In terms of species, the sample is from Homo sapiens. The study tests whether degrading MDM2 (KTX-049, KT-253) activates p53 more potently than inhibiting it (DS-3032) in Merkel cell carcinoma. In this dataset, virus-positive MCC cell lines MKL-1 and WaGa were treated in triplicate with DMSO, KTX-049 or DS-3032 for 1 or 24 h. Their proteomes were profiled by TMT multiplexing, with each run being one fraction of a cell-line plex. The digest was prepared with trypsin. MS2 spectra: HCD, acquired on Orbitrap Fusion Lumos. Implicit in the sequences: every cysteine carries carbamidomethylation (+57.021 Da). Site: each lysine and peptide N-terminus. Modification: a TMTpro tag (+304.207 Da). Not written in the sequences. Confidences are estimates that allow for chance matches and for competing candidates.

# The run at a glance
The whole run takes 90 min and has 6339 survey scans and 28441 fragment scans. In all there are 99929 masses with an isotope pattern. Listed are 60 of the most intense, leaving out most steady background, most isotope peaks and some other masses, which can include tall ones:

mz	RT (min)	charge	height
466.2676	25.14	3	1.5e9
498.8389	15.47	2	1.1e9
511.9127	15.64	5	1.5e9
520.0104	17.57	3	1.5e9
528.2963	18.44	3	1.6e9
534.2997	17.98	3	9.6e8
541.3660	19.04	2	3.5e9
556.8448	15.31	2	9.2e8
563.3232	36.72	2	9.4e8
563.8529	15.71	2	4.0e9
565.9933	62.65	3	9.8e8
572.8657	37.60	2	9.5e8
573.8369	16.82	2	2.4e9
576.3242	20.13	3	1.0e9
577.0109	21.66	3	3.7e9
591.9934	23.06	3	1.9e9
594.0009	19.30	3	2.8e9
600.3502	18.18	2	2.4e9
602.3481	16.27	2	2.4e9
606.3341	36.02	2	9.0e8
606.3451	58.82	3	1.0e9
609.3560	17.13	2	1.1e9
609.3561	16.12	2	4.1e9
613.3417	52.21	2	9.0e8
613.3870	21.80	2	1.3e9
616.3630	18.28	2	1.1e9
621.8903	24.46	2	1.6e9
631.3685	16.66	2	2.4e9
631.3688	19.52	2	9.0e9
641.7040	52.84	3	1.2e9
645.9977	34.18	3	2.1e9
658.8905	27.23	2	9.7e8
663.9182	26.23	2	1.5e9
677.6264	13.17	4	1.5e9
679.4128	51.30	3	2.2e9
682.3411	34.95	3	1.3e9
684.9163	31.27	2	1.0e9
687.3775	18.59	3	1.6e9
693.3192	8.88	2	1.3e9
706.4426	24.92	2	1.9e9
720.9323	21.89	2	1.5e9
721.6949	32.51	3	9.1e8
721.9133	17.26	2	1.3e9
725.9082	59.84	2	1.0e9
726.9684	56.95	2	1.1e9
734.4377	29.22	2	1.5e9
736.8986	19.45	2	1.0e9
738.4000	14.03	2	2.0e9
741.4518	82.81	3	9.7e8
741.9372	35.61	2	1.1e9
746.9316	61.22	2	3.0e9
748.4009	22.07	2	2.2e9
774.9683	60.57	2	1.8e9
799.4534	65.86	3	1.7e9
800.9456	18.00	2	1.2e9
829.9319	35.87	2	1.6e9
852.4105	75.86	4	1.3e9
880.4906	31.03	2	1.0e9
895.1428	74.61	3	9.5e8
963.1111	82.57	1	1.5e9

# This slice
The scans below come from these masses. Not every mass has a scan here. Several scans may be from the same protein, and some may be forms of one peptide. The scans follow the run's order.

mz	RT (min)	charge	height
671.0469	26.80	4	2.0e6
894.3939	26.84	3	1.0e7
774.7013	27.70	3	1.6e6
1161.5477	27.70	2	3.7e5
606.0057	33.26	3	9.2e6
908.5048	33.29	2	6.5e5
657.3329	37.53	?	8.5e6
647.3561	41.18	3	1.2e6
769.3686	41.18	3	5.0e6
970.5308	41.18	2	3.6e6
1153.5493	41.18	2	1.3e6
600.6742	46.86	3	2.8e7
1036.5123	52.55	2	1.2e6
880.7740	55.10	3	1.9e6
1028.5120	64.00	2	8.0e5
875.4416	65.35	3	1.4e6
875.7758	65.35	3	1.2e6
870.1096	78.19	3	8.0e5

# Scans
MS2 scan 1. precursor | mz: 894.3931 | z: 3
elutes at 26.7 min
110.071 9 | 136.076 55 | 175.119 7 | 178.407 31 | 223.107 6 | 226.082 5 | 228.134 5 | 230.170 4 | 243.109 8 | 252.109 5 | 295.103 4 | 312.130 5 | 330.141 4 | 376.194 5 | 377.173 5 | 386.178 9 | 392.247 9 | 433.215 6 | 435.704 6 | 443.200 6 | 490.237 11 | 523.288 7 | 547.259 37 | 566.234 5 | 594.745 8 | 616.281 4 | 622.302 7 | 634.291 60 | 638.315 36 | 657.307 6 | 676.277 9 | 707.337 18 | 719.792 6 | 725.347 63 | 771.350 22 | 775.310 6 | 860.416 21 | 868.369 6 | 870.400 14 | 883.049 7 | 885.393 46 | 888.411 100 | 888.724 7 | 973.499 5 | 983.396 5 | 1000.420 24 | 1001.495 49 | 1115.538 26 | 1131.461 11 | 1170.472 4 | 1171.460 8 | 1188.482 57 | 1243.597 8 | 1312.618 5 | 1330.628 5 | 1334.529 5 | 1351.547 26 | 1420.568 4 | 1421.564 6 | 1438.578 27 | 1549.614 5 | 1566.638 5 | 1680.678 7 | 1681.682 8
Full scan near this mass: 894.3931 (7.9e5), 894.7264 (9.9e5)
Peptide candidates:
* SMDSYLNQSYGMDNHSGGGGGSR [very strong]
Protein: DBIRD complex subunit ZNF326 (ZNF326, Q5BKZ1)
Fragment ions: 110.071 immonium H; 136.076 immonium Y; 175.119 y1; 228.134 internal LN; 243.109 internal NQ; 252.109 internal NH; 312.130 internal NQS-H2O; 330.141 internal NQS; 376.194 y4; 377.173 y9-H2O^2+; 386.178 y9^2+; 392.247 b1; 433.215 y5; 443.200 y10^2+; 490.237 y6; 523.288 b2; 547.259 y7; 566.234 y12^2+; 594.745 y13^2+; 616.281 y8-H2O; 634.291 y8; 638.315 b3; 676.277 y14^2+; 707.337 b4-H2O; 719.792 y15^2+; 725.347 b4; 771.350 y9; 775.310 y16-NH3^2+; 860.416 a5; 868.369 y10-NH3; 870.400 b5-H2O; 885.393 y10; 888.411 b5; 888.724 prec-NH3^3+; 973.499 a6; 983.396 y11-NH3; 1000.420 y11; 1001.495 b6; 1115.538 b7; 1131.461 y12; 1170.472 y13-H2O; 1171.460 y13-NH3; 1188.482 y13; 1243.597 b8; 1312.618 b9-H2O; 1330.628 b9; 1334.529 y14-NH3; 1351.547 y14; 1420.568 y15-H2O; 1421.564 y15-NH3; 1438.578 y15; 1549.614 y16-NH3; 1566.638 y16; 1680.678 y17; 1681.682 y17 isotope

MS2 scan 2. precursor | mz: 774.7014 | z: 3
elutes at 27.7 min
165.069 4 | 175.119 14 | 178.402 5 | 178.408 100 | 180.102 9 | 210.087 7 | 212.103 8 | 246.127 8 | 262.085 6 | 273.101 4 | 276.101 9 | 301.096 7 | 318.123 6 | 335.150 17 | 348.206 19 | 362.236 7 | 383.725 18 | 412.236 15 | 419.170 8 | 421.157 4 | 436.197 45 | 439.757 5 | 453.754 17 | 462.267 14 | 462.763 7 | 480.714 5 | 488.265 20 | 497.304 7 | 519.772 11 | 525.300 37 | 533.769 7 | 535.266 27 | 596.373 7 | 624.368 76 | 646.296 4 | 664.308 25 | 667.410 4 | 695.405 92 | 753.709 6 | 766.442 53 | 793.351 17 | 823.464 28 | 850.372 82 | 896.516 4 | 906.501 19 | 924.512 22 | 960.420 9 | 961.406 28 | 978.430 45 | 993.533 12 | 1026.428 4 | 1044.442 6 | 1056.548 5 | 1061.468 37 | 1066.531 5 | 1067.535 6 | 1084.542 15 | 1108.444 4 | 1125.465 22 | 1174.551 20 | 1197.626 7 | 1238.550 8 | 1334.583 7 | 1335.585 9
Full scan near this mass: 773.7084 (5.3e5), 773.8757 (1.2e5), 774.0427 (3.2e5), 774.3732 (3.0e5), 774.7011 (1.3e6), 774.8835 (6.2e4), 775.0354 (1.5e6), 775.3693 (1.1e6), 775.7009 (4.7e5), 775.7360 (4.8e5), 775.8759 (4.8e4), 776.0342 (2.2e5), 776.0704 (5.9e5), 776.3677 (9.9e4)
Peptide candidates:
* GYVAAGTCLM(ox)QGEEVTCR [very strong]
Protein: Cleavage and polyadenylation specificity factor subunit 1 (CPSF1, Q10570)
Fragment ions: 175.119 y1; 210.087 y3-NH3^2+; 262.085 internal TC; 276.101 internal M(ox)Q; 318.123 y2-NH3; 335.150 y2; 362.236 b1; 419.170 y3-NH3; 421.157 internal CLM(ox); 436.197 y3; 480.714 y8-H2O^2+; 497.304 a2; 525.300 b2; 535.266 y4; 596.373 a3; 624.368 b3; 646.296 y5-H2O; 664.308 y5; 667.410 a4; 695.405 b4; 766.442 b5; 793.351 y6; 823.464 b6; 850.372 y7; 896.516 a7; 906.501 b7-H2O; 924.512 b7; 960.420 y8-H2O; 961.406 y8-NH3; 978.430 y8; 1056.548 a8; 1061.468 y9-CH4SO; 1066.531 b8-H2O; 1067.535 b8-H2O isotope; 1084.542 b8; 1108.444 y9-NH3; 1125.465 y9; 1174.551 y10-CH4SO; 1197.626 b9; 1238.550 y10; 1334.583 y11-CH4SO; 1335.585 y11-CH4SO isotope

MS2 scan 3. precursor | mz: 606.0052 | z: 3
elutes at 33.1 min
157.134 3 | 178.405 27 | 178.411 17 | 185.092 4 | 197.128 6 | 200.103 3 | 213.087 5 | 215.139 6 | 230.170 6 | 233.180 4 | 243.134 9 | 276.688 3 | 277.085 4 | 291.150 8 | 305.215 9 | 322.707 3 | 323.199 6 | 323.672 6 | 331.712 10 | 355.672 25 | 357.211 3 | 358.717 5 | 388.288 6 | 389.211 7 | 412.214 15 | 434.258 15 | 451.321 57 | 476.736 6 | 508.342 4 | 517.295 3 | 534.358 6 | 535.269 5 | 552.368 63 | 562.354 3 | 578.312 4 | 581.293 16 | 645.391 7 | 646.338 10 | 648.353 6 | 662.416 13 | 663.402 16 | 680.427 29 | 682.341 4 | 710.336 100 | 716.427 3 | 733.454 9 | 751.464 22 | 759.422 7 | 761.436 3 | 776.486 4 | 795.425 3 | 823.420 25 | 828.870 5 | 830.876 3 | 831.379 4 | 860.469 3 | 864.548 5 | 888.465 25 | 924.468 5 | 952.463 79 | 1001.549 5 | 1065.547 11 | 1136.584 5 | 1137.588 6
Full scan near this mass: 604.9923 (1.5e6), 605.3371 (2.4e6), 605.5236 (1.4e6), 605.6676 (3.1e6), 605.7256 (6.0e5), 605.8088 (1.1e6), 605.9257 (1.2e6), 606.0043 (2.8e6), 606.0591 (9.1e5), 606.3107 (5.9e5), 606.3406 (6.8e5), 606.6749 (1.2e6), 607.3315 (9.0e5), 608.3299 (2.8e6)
Peptide candidates:
* EM(ox)ELELAQTK [very strong]
Protein: Rab GTPase-activating protein 1 (RABGAP1, Q9Y3P9) (or a close relative)
Fragment ions: 200.103 internal AQ; 215.139 internal EL-CO; 243.134 internal EL; 276.688 y2^2+; 277.085 internal M(ox)E; 305.215 intact tag; 331.712 y3-H2O^2+; 434.258 b1; 451.321 y1; 517.295 b2-CH4SO; 534.358 y2-H2O; 552.368 y2; 581.293 b2; 646.338 b3-CH4SO; 662.416 y3-H2O; 663.402 y3-NH3; 680.427 y3; 682.341 a3; 710.336 b3; 733.454 y4-H2O; 751.464 y4; 759.422 b4-CH4SO; 795.425 a4; 823.420 b4; 864.548 y5; 888.465 b5-CH4SO; 924.468 a5; 952.463 b5; 1001.549 b6-CH4SO; 1065.547 b6; 1136.584 b7; 1137.588 b7 isotope

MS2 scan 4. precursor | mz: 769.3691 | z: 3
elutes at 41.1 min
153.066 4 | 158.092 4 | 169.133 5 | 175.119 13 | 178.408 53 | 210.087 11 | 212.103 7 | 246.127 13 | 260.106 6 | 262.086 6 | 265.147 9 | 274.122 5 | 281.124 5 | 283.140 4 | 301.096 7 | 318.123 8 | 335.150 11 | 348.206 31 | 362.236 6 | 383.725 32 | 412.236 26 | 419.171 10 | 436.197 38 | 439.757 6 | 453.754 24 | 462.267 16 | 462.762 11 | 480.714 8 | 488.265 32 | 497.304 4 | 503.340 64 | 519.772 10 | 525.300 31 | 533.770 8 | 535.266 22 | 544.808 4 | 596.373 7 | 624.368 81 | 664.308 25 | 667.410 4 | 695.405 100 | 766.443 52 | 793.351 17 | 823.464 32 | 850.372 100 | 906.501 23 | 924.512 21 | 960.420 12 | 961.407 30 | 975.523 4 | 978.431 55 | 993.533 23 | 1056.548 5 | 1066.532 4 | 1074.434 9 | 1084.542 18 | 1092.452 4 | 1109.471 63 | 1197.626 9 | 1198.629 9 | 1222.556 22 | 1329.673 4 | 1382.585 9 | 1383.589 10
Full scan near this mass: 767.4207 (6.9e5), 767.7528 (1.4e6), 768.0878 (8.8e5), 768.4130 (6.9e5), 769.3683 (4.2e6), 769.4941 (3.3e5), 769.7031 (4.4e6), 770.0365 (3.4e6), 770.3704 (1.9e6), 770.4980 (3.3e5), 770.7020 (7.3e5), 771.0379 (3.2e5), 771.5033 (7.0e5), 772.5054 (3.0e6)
Relative to scan 2, this peptide measures about 16.00 Da lighter. The peaks in common include scan 2's y1, y2, y3, y4, y5, y6, y7 and y8. Moved by the same mass: scan 2's y9 to 1109.471, y10 to 1222.556.
Peptide candidates:
* GYVAAGTCLMQGEEVTCR [very strong]
Protein: Cleavage and polyadenylation specificity factor subunit 1 (CPSF1, Q10570)
Fragment ions: 158.092 y1-NH3; 175.119 y1; 210.087 y3-NH3^2+; 246.127 internal CL-CO; 260.106 internal MQ; 262.086 internal TC; 274.122 internal CL; 318.123 y2-NH3; 335.150 y2; 362.236 b1; 419.171 y3-NH3; 436.197 y3; 480.714 y8-H2O^2+; 497.304 a2; 525.300 b2; 535.266 y4; 596.373 a3; 624.368 b3; 664.308 y5; 667.410 a4; 695.405 b4; 766.443 b5; 793.351 y6; 823.464 b6; 850.372 y7; 906.501 b7-H2O; 924.512 b7; 960.420 y8-H2O; 961.407 y8-NH3; 978.431 y8; 1056.548 a8; 1066.532 b8-H2O; 1084.542 b8; 1092.452 y9-NH3; 1109.471 y9; 1197.626 b9; 1198.629 b9 isotope; 1222.556 y10; 1382.585 y11; 1383.589 y11 isotope

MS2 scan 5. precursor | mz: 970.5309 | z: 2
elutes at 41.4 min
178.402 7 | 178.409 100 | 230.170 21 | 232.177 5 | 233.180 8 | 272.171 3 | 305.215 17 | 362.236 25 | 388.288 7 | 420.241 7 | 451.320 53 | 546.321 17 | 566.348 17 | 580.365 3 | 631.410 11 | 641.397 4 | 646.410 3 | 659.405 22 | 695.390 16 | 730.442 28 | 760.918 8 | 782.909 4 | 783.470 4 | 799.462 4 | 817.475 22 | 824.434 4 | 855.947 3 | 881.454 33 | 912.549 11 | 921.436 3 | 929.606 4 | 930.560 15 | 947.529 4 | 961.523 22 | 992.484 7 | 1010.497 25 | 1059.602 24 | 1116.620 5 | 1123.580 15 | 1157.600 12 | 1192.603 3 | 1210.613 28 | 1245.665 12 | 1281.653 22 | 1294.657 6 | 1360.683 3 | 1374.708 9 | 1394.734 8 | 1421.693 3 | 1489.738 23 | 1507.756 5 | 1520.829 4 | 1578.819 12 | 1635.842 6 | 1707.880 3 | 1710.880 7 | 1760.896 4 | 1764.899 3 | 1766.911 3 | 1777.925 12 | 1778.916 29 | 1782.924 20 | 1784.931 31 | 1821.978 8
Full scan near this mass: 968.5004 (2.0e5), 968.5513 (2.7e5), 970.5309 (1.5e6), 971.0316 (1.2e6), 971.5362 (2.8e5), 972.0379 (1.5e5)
Peptide candidates:
* GPSLASLEGEEDK [very strong]
Protein: A-kinase anchor protein 1, mitochondrial (AKAP1, Q92667)
Fragment ions: 305.215 intact tag; 362.236 b1; 451.320 y1; 546.321 b3; 566.348 y2; 631.410 a4; 641.397 b4-H2O; 659.405 b4; 695.390 y3; 730.442 b5; 799.462 b6-H2O; 817.475 b6; 824.434 y4; 881.454 y5; 912.549 b7-H2O; 930.560 b7; 961.523 prec-H2O^2+; 992.484 y6-H2O; 1010.497 y6; 1059.602 b8; 1116.620 b9; 1123.580 y7; 1192.603 y8-H2O; 1210.613 y8; 1245.665 b10; 1281.653 y9; 1374.708 b11; 1394.734 y10; 1489.738 b12; 1578.819 y12

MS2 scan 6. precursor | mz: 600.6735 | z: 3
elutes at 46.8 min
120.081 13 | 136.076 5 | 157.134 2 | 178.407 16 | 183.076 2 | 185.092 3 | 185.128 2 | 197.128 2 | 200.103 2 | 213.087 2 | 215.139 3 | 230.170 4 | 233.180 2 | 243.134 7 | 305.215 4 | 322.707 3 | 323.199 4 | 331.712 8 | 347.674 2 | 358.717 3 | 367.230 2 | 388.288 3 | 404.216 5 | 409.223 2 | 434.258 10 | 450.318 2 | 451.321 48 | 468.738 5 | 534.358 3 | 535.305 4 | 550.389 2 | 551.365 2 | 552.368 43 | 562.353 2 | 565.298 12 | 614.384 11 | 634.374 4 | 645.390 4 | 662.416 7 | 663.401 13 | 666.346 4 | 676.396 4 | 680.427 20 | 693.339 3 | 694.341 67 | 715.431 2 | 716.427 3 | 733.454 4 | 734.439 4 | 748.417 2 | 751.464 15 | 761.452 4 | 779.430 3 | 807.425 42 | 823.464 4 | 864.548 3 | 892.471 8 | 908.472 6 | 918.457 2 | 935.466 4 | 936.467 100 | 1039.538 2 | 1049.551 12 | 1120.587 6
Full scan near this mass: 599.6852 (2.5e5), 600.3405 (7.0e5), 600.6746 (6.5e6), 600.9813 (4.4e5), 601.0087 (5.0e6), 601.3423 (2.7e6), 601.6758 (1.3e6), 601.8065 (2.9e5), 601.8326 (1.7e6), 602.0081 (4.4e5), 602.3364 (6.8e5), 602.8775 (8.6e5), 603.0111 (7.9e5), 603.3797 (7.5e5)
Against scan 3, the neutral mass is about 16.00 Da lighter. Shared peaks include that scan's b1, y1, y2, y3, y4 and y5. Shifted by that mass: that scan's b2 to 565.298, b3 to 694.341, b4 to 807.425, b5 to 936.467, b6 to 1049.551.
Peptide candidates:
* EMELELAQTK [very strong]
Protein: Rab GTPase-activating protein 1 (RABGAP1, Q9Y3P9) (or a close relative)
Fragment ions: 157.134 internal LA-CO; 185.128 internal LA; 200.103 internal AQ; 215.139 internal EL-CO; 243.134 internal EL; 305.215 intact tag; 331.712 y3-H2O^2+; 367.230 y4-H2O^2+; 434.258 b1; 451.321 y1; 534.358 y2-H2O; 552.368 y2; 565.298 b2; 662.416 y3-H2O; 663.401 y3-NH3; 666.346 a3; 680.427 y3; 694.341 b3; 733.454 y4-H2O; 734.439 y4-NH3; 751.464 y4; 779.430 a4; 807.425 b4; 864.548 y5; 908.472 a5; 918.457 b5-H2O; 936.467 b5; 1049.551 b6; 1120.587 b7

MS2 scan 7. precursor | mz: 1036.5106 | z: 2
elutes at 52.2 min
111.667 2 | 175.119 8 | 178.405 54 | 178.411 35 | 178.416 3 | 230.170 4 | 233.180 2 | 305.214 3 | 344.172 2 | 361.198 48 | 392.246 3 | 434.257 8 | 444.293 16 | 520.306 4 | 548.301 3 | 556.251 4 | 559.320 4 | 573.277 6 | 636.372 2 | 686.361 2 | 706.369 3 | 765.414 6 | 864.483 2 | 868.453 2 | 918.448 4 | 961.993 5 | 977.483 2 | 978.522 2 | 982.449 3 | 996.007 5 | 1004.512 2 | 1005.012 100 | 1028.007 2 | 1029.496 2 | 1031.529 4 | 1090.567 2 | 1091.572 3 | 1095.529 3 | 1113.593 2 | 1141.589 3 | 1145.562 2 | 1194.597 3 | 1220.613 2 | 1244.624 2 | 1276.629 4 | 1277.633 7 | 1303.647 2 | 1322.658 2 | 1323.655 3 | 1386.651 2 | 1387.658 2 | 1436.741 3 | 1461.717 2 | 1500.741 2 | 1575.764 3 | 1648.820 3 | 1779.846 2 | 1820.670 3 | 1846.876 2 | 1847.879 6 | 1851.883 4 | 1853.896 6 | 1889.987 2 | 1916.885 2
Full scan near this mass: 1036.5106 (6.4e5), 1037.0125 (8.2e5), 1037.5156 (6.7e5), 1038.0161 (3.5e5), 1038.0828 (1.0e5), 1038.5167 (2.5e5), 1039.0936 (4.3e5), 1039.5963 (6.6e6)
Peptide candidates:
* ENGTM(ox)EIYQLPDWR [very strong]
Protein: Cleavage and polyadenylation specificity factor subunit 1 (CPSF1, Q10570)
Fragment ions: 175.119 y1; 305.214 intact tag; 344.172 y2-NH3; 361.198 y2; 434.257 b1; 520.306 a2; 548.301 b2; 556.251 y4-NH3; 573.277 y4; 686.361 y5; 706.369 b4; 918.448 b6-CH4SO; 977.483 y7; 982.449 b6; 1004.512 prec-CH4SO^2+; 1031.529 b7-CH4SO; 1090.567 y8; 1095.529 b7; 1194.597 b8-CH4SO; 1322.658 b9-CH4SO; 1323.655 b9-CH4SO isotope; 1386.651 b9; 1387.658 b9 isotope

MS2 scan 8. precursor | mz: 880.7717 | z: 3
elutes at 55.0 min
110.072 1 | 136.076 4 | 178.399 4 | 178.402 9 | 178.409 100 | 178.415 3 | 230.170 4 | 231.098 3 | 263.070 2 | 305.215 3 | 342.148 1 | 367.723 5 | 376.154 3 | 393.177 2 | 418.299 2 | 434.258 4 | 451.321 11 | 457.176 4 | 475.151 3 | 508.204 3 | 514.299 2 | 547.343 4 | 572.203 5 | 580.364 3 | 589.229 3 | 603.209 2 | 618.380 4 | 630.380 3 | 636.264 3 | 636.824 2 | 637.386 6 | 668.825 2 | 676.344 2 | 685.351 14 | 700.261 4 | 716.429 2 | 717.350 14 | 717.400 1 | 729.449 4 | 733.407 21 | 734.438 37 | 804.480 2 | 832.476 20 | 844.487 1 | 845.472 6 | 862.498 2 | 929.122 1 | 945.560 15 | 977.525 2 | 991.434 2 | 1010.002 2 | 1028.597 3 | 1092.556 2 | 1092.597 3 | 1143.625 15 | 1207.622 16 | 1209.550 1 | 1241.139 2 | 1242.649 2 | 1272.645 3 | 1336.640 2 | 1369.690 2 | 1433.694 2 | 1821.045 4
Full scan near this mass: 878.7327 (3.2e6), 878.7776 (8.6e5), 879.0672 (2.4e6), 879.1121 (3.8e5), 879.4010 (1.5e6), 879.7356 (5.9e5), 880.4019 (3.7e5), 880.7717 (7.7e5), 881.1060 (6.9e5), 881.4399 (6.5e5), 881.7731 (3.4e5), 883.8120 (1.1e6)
Peptide candidates:
* ELADVLM(ox)DPPM(ox)DDQPGEK [very strong]
Protein: Rab GTPase-activating protein 1 (RABGAP1, Q9Y3P9)
Fragment ions: 263.070 internal M(ox)D; 305.215 intact tag; 342.148 internal PPM(ox); 367.723 y4^2+; 376.154 internal LM(ox)D; 434.258 b1; 451.321 y1; 457.176 internal M(ox)DPP; 475.151 internal PM(ox)DD; 547.343 b2; 572.203 internal PPM(ox)DD; 580.364 y2; 603.209 internal PM(ox)DDQ; 618.380 b3; 636.824 y9-CH4SO^2+; 637.386 y3; 668.825 y9^2+; 685.351 y10-CH4SO^2+; 700.261 internal PPM(ox)DDQ; 716.429 y4-H2O; 717.350 y10^2+; 733.407 b4; 734.438 y4; 804.480 a5; 832.476 b5; 844.487 y5-H2O; 845.472 y5-NH3; 862.498 y5; 945.560 b6; 977.525 y6; 1028.597 b7-CH4SO; 1092.556 y7; 1092.597 b7; 1143.625 b8-CH4SO; 1207.622 b8; 1272.645 y9-CH4SO; 1336.640 y9; 1369.690 y10-CH4SO; 1433.694 y10

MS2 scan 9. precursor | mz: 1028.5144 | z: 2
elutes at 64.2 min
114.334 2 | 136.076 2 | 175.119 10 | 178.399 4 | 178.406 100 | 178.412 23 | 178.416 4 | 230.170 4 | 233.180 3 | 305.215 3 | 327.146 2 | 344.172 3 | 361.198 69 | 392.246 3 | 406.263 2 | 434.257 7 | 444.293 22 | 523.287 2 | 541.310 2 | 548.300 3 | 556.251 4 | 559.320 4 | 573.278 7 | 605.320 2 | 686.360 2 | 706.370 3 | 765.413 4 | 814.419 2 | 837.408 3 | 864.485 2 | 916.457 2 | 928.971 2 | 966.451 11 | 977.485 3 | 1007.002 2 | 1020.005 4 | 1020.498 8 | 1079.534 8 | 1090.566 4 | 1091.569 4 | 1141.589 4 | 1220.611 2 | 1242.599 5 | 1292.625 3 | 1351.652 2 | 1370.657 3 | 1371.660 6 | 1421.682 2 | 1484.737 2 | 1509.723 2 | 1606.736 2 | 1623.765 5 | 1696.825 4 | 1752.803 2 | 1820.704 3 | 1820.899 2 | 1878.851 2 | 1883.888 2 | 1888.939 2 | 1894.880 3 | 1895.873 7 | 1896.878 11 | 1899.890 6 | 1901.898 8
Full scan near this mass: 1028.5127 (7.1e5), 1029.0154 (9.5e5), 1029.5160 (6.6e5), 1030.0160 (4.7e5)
Relative to scan 7, this peptide measures about 15.99 Da lighter. Recurring here: scan 7's b2, b4, y1, y2, y4, y5, y7 and y8. Shifted by that mass: scan 7's b6 to 966.451, b7 to 1079.534, b9 to 1370.657.
Peptide candidates:
* ENGTMEIYQLPDWR [very strong]
Protein: Cleavage and polyadenylation specificity factor subunit 1 (CPSF1, Q10570)
Fragment ions: 136.076 immonium Y; 175.119 y1; 305.215 intact tag; 344.172 y2-NH3; 361.198 y2; 406.263 a1; 434.257 b1; 548.300 b2; 556.251 y4-NH3; 573.278 y4; 605.320 b3; 686.360 y5; 706.370 b4; 814.419 y6; 837.408 b5; 966.451 b6; 977.485 y7; 1020.005 prec-NH3^2+; 1079.534 b7; 1090.566 y8; 1091.569 y8 isotope; 1242.599 b8; 1370.657 b9

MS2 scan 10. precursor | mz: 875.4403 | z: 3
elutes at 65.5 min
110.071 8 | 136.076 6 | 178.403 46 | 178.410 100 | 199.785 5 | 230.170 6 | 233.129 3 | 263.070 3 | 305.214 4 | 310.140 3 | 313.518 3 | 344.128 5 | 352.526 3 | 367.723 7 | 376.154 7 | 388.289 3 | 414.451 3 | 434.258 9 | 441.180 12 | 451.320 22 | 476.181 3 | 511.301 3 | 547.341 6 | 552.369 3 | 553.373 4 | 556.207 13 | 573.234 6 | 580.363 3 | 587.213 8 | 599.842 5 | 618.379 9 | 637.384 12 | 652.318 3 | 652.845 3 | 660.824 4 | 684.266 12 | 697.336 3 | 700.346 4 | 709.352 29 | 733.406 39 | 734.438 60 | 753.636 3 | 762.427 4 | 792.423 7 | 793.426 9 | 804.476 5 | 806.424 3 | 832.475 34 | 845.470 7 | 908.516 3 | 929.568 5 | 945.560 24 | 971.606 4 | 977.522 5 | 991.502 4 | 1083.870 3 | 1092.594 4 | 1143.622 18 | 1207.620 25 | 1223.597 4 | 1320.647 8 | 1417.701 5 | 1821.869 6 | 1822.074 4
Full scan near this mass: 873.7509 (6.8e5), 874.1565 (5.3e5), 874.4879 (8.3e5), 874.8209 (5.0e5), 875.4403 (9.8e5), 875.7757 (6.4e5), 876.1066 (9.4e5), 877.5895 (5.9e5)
Compared with scan 8, the neutral mass is about 15.99 Da lighter. Recurring here: scan 8's b7, b8, y1, y2, y3, y4, y4^2+ and y6. Moved by the same mass, divided by the ion's charge: scan 8's y9 to 1320.647, y9^2+ to 660.824, y10 to 1417.701, y10^2+ to 709.352.
Peptide candidates:
* ELADVLM(ox)DPPMDDQPGEK [very strong]
Protein: Rab GTPase-activating protein 1 (RABGAP1, Q9Y3P9)
Fragment ions: 263.070 internal M(ox)D; 305.214 intact tag; 310.140 internal DPP; 344.128 internal PMD; 367.723 y4^2+; 376.154 internal LM(ox)D; 434.258 b1; 441.180 internal DPPM; 451.320 y1; 547.341 b2; 556.207 internal PPMDD; 580.363 y2; 587.213 internal PMDDQ; 618.379 b3; 637.384 y3; 652.318 y9-NH3^2+; 660.824 y9^2+; 684.266 internal PPMDDQ; 700.346 y10-H2O^2+; 709.352 y10^2+; 733.406 b4; 734.438 y4; 804.476 a5; 832.475 b5; 845.470 y5-NH3; 945.560 b6; 977.522 y6; 1092.594 b7; 1143.622 b8-CH4SO; 1207.620 b8; 1223.597 y8; 1320.647 y9; 1417.701 y10

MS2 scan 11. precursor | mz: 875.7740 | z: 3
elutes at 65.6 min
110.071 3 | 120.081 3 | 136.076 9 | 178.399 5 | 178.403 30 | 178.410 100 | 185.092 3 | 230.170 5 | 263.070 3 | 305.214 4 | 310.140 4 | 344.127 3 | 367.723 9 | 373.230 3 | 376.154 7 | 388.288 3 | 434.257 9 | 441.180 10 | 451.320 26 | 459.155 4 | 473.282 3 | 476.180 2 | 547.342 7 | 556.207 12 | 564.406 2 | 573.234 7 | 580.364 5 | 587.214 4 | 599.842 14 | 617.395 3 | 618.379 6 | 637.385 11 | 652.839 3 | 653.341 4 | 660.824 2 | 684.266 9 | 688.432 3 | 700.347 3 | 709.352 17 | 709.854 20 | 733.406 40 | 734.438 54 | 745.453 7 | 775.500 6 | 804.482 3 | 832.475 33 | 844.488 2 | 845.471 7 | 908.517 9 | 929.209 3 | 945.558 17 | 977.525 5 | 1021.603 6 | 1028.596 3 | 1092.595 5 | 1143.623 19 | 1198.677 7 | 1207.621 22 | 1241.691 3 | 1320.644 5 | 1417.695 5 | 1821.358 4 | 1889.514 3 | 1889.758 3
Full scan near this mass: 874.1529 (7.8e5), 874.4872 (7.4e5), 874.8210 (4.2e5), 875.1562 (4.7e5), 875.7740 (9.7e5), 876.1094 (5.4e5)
Peptide candidates:
* ELADVLM(ox)DPPMDDQPGEK isolated at M+1 [very strong]
Protein: Rab GTPase-activating protein 1 (RABGAP1, Q9Y3P9)
Fragment ions: 263.070 internal M(ox)D; 305.214 intact tag; 310.140 internal DPP; 344.127 internal PMD; 367.723 y4^2+; 376.154 internal LM(ox)D; 434.257 b1; 441.180 internal DPPM; 451.320 y1; 459.155 internal PMDD; 547.342 b2; 556.207 internal PPMDD; 580.364 y2; 587.214 internal PMDDQ; 618.379 b3; 637.385 y3; 660.824 y9^2+; 684.266 internal PPMDDQ; 700.347 y10-H2O^2+; 709.352 y10^2+; 709.854 y10^2+ isotope; 733.406 b4; 734.438 y4; 804.482 a5; 832.475 b5; 844.488 y5-H2O; 845.471 y5-NH3; 945.558 b6; 977.525 y6; 1028.596 b7-CH4SO; 1092.595 b7; 1143.623 b8-CH4SO; 1207.621 b8; 1320.644 y9; 1417.695 y10

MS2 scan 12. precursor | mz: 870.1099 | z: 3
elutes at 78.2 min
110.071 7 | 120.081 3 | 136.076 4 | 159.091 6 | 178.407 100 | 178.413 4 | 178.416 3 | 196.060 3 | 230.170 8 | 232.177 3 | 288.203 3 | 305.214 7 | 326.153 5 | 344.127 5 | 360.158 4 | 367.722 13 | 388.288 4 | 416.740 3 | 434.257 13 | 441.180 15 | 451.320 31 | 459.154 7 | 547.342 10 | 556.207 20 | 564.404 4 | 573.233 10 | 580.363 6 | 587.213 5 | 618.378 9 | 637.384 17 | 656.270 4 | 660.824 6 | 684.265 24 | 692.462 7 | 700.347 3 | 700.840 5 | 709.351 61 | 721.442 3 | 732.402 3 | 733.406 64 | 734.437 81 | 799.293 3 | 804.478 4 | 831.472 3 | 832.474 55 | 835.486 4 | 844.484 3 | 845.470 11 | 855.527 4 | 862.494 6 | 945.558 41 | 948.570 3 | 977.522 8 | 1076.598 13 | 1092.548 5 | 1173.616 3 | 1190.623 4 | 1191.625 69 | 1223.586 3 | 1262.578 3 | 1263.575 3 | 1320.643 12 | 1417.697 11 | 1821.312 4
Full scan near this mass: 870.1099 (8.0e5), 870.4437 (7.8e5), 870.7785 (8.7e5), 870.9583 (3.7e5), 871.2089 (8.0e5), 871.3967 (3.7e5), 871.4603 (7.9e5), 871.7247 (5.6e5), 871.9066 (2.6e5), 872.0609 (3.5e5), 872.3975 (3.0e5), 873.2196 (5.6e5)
Compared with scan 10, this peptide measures about 15.99 Da lighter. Recurring here: that scan's y4, y4^2+, y6, y8, y9, y9^2+, y10 and y10^2+. Moved by the same mass: that scan's b7 to 1076.598, b8 to 1191.625.
Peptide candidates:
* ELADVLMDPPMDDQPGEK [very strong]
Protein: Rab GTPase-activating protein 1 (RABGAP1, Q9Y3P9)
Fragment ions: 305.214 intact tag; 326.153 internal PPM; 344.127 internal MDP; 360.158 internal LMD; 367.722 y4^2+; 434.257 b1; 441.180 internal MDPP; 451.320 y1; 459.154 internal PMDD; 547.342 b2; 556.207 internal PPMDD; 580.363 y2; 587.213 internal PMDDQ; 618.378 b3; 637.384 y3; 660.824 y9^2+; 684.265 internal PPMDDQ; 700.347 y10-H2O^2+; 700.840 y10-NH3^2+; 709.351 y10^2+; 733.406 b4; 734.437 y4; 804.478 a5; 832.474 b5; 844.484 y5-H2O; 845.470 y5-NH3; 862.494 y5; 945.558 b6; 977.522 y6; 1076.598 b7; 1092.548 y7; 1173.616 b8-H2O; 1191.625 b8; 1223.586 y8; 1320.643 y9; 1417.697 y10

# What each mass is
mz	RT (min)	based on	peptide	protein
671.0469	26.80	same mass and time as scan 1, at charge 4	SMDSYLNQSYGMDNHSGGGGGSR	ZNF326
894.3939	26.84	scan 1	SMDSYLNQSYGMDNHSGGGGGSR	ZNF326
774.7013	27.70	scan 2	GYVAAGTCLM(ox)QGEEVTCR	CPSF1
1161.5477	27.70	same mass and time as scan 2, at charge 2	GYVAAGTCLM(ox)QGEEVTCR	CPSF1
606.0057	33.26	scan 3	EM(ox)ELELAQTK	RABGAP1 (or a close relative)
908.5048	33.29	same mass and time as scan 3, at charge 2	EM(ox)ELELAQTK	RABGAP1 (or a close relative)
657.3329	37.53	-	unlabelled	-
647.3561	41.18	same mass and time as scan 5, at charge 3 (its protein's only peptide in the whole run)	GPSLASLEGEEDK	AKAP1 (rests on one peptide)
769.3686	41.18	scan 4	GYVAAGTCLMQGEEVTCR	CPSF1
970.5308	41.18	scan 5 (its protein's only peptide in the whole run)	GPSLASLEGEEDK	AKAP1 (rests on one peptide)
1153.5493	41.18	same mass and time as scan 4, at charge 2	GYVAAGTCLMQGEEVTCR	CPSF1
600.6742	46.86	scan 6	EMELELAQTK	RABGAP1 (or a close relative)
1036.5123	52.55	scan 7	ENGTM(ox)EIYQLPDWR	CPSF1
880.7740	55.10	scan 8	ELADVLM(ox)DPPM(ox)DDQPGEK	RABGAP1
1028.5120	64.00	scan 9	ENGTMEIYQLPDWR	CPSF1
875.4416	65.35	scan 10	ELADVLM(ox)DPPMDDQPGEK	RABGAP1
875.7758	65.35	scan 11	ELADVLM(ox)DPPMDDQPGEK isolated at M+1	RABGAP1
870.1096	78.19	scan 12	ELADVLMDPPMDDQPGEK	RABGAP1

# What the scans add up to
- Scans 2, 4, 7 and 9: 2 peptides of Cleavage and polyadenylation specificity factor subunit 1 (CPSF1, Q10570). These scans cover residues 790-803 and 1119-1136 of its 1443 residues.
- Scans 3, 6, 8, 10, 11 and 12: 2 peptides of Rab GTPase-activating protein 1 (RABGAP1, Q9Y3P9). These scans cover residues 63-80 and 1009-1018 of its 1069 residues. 1 of the peptides could also come from a close relative.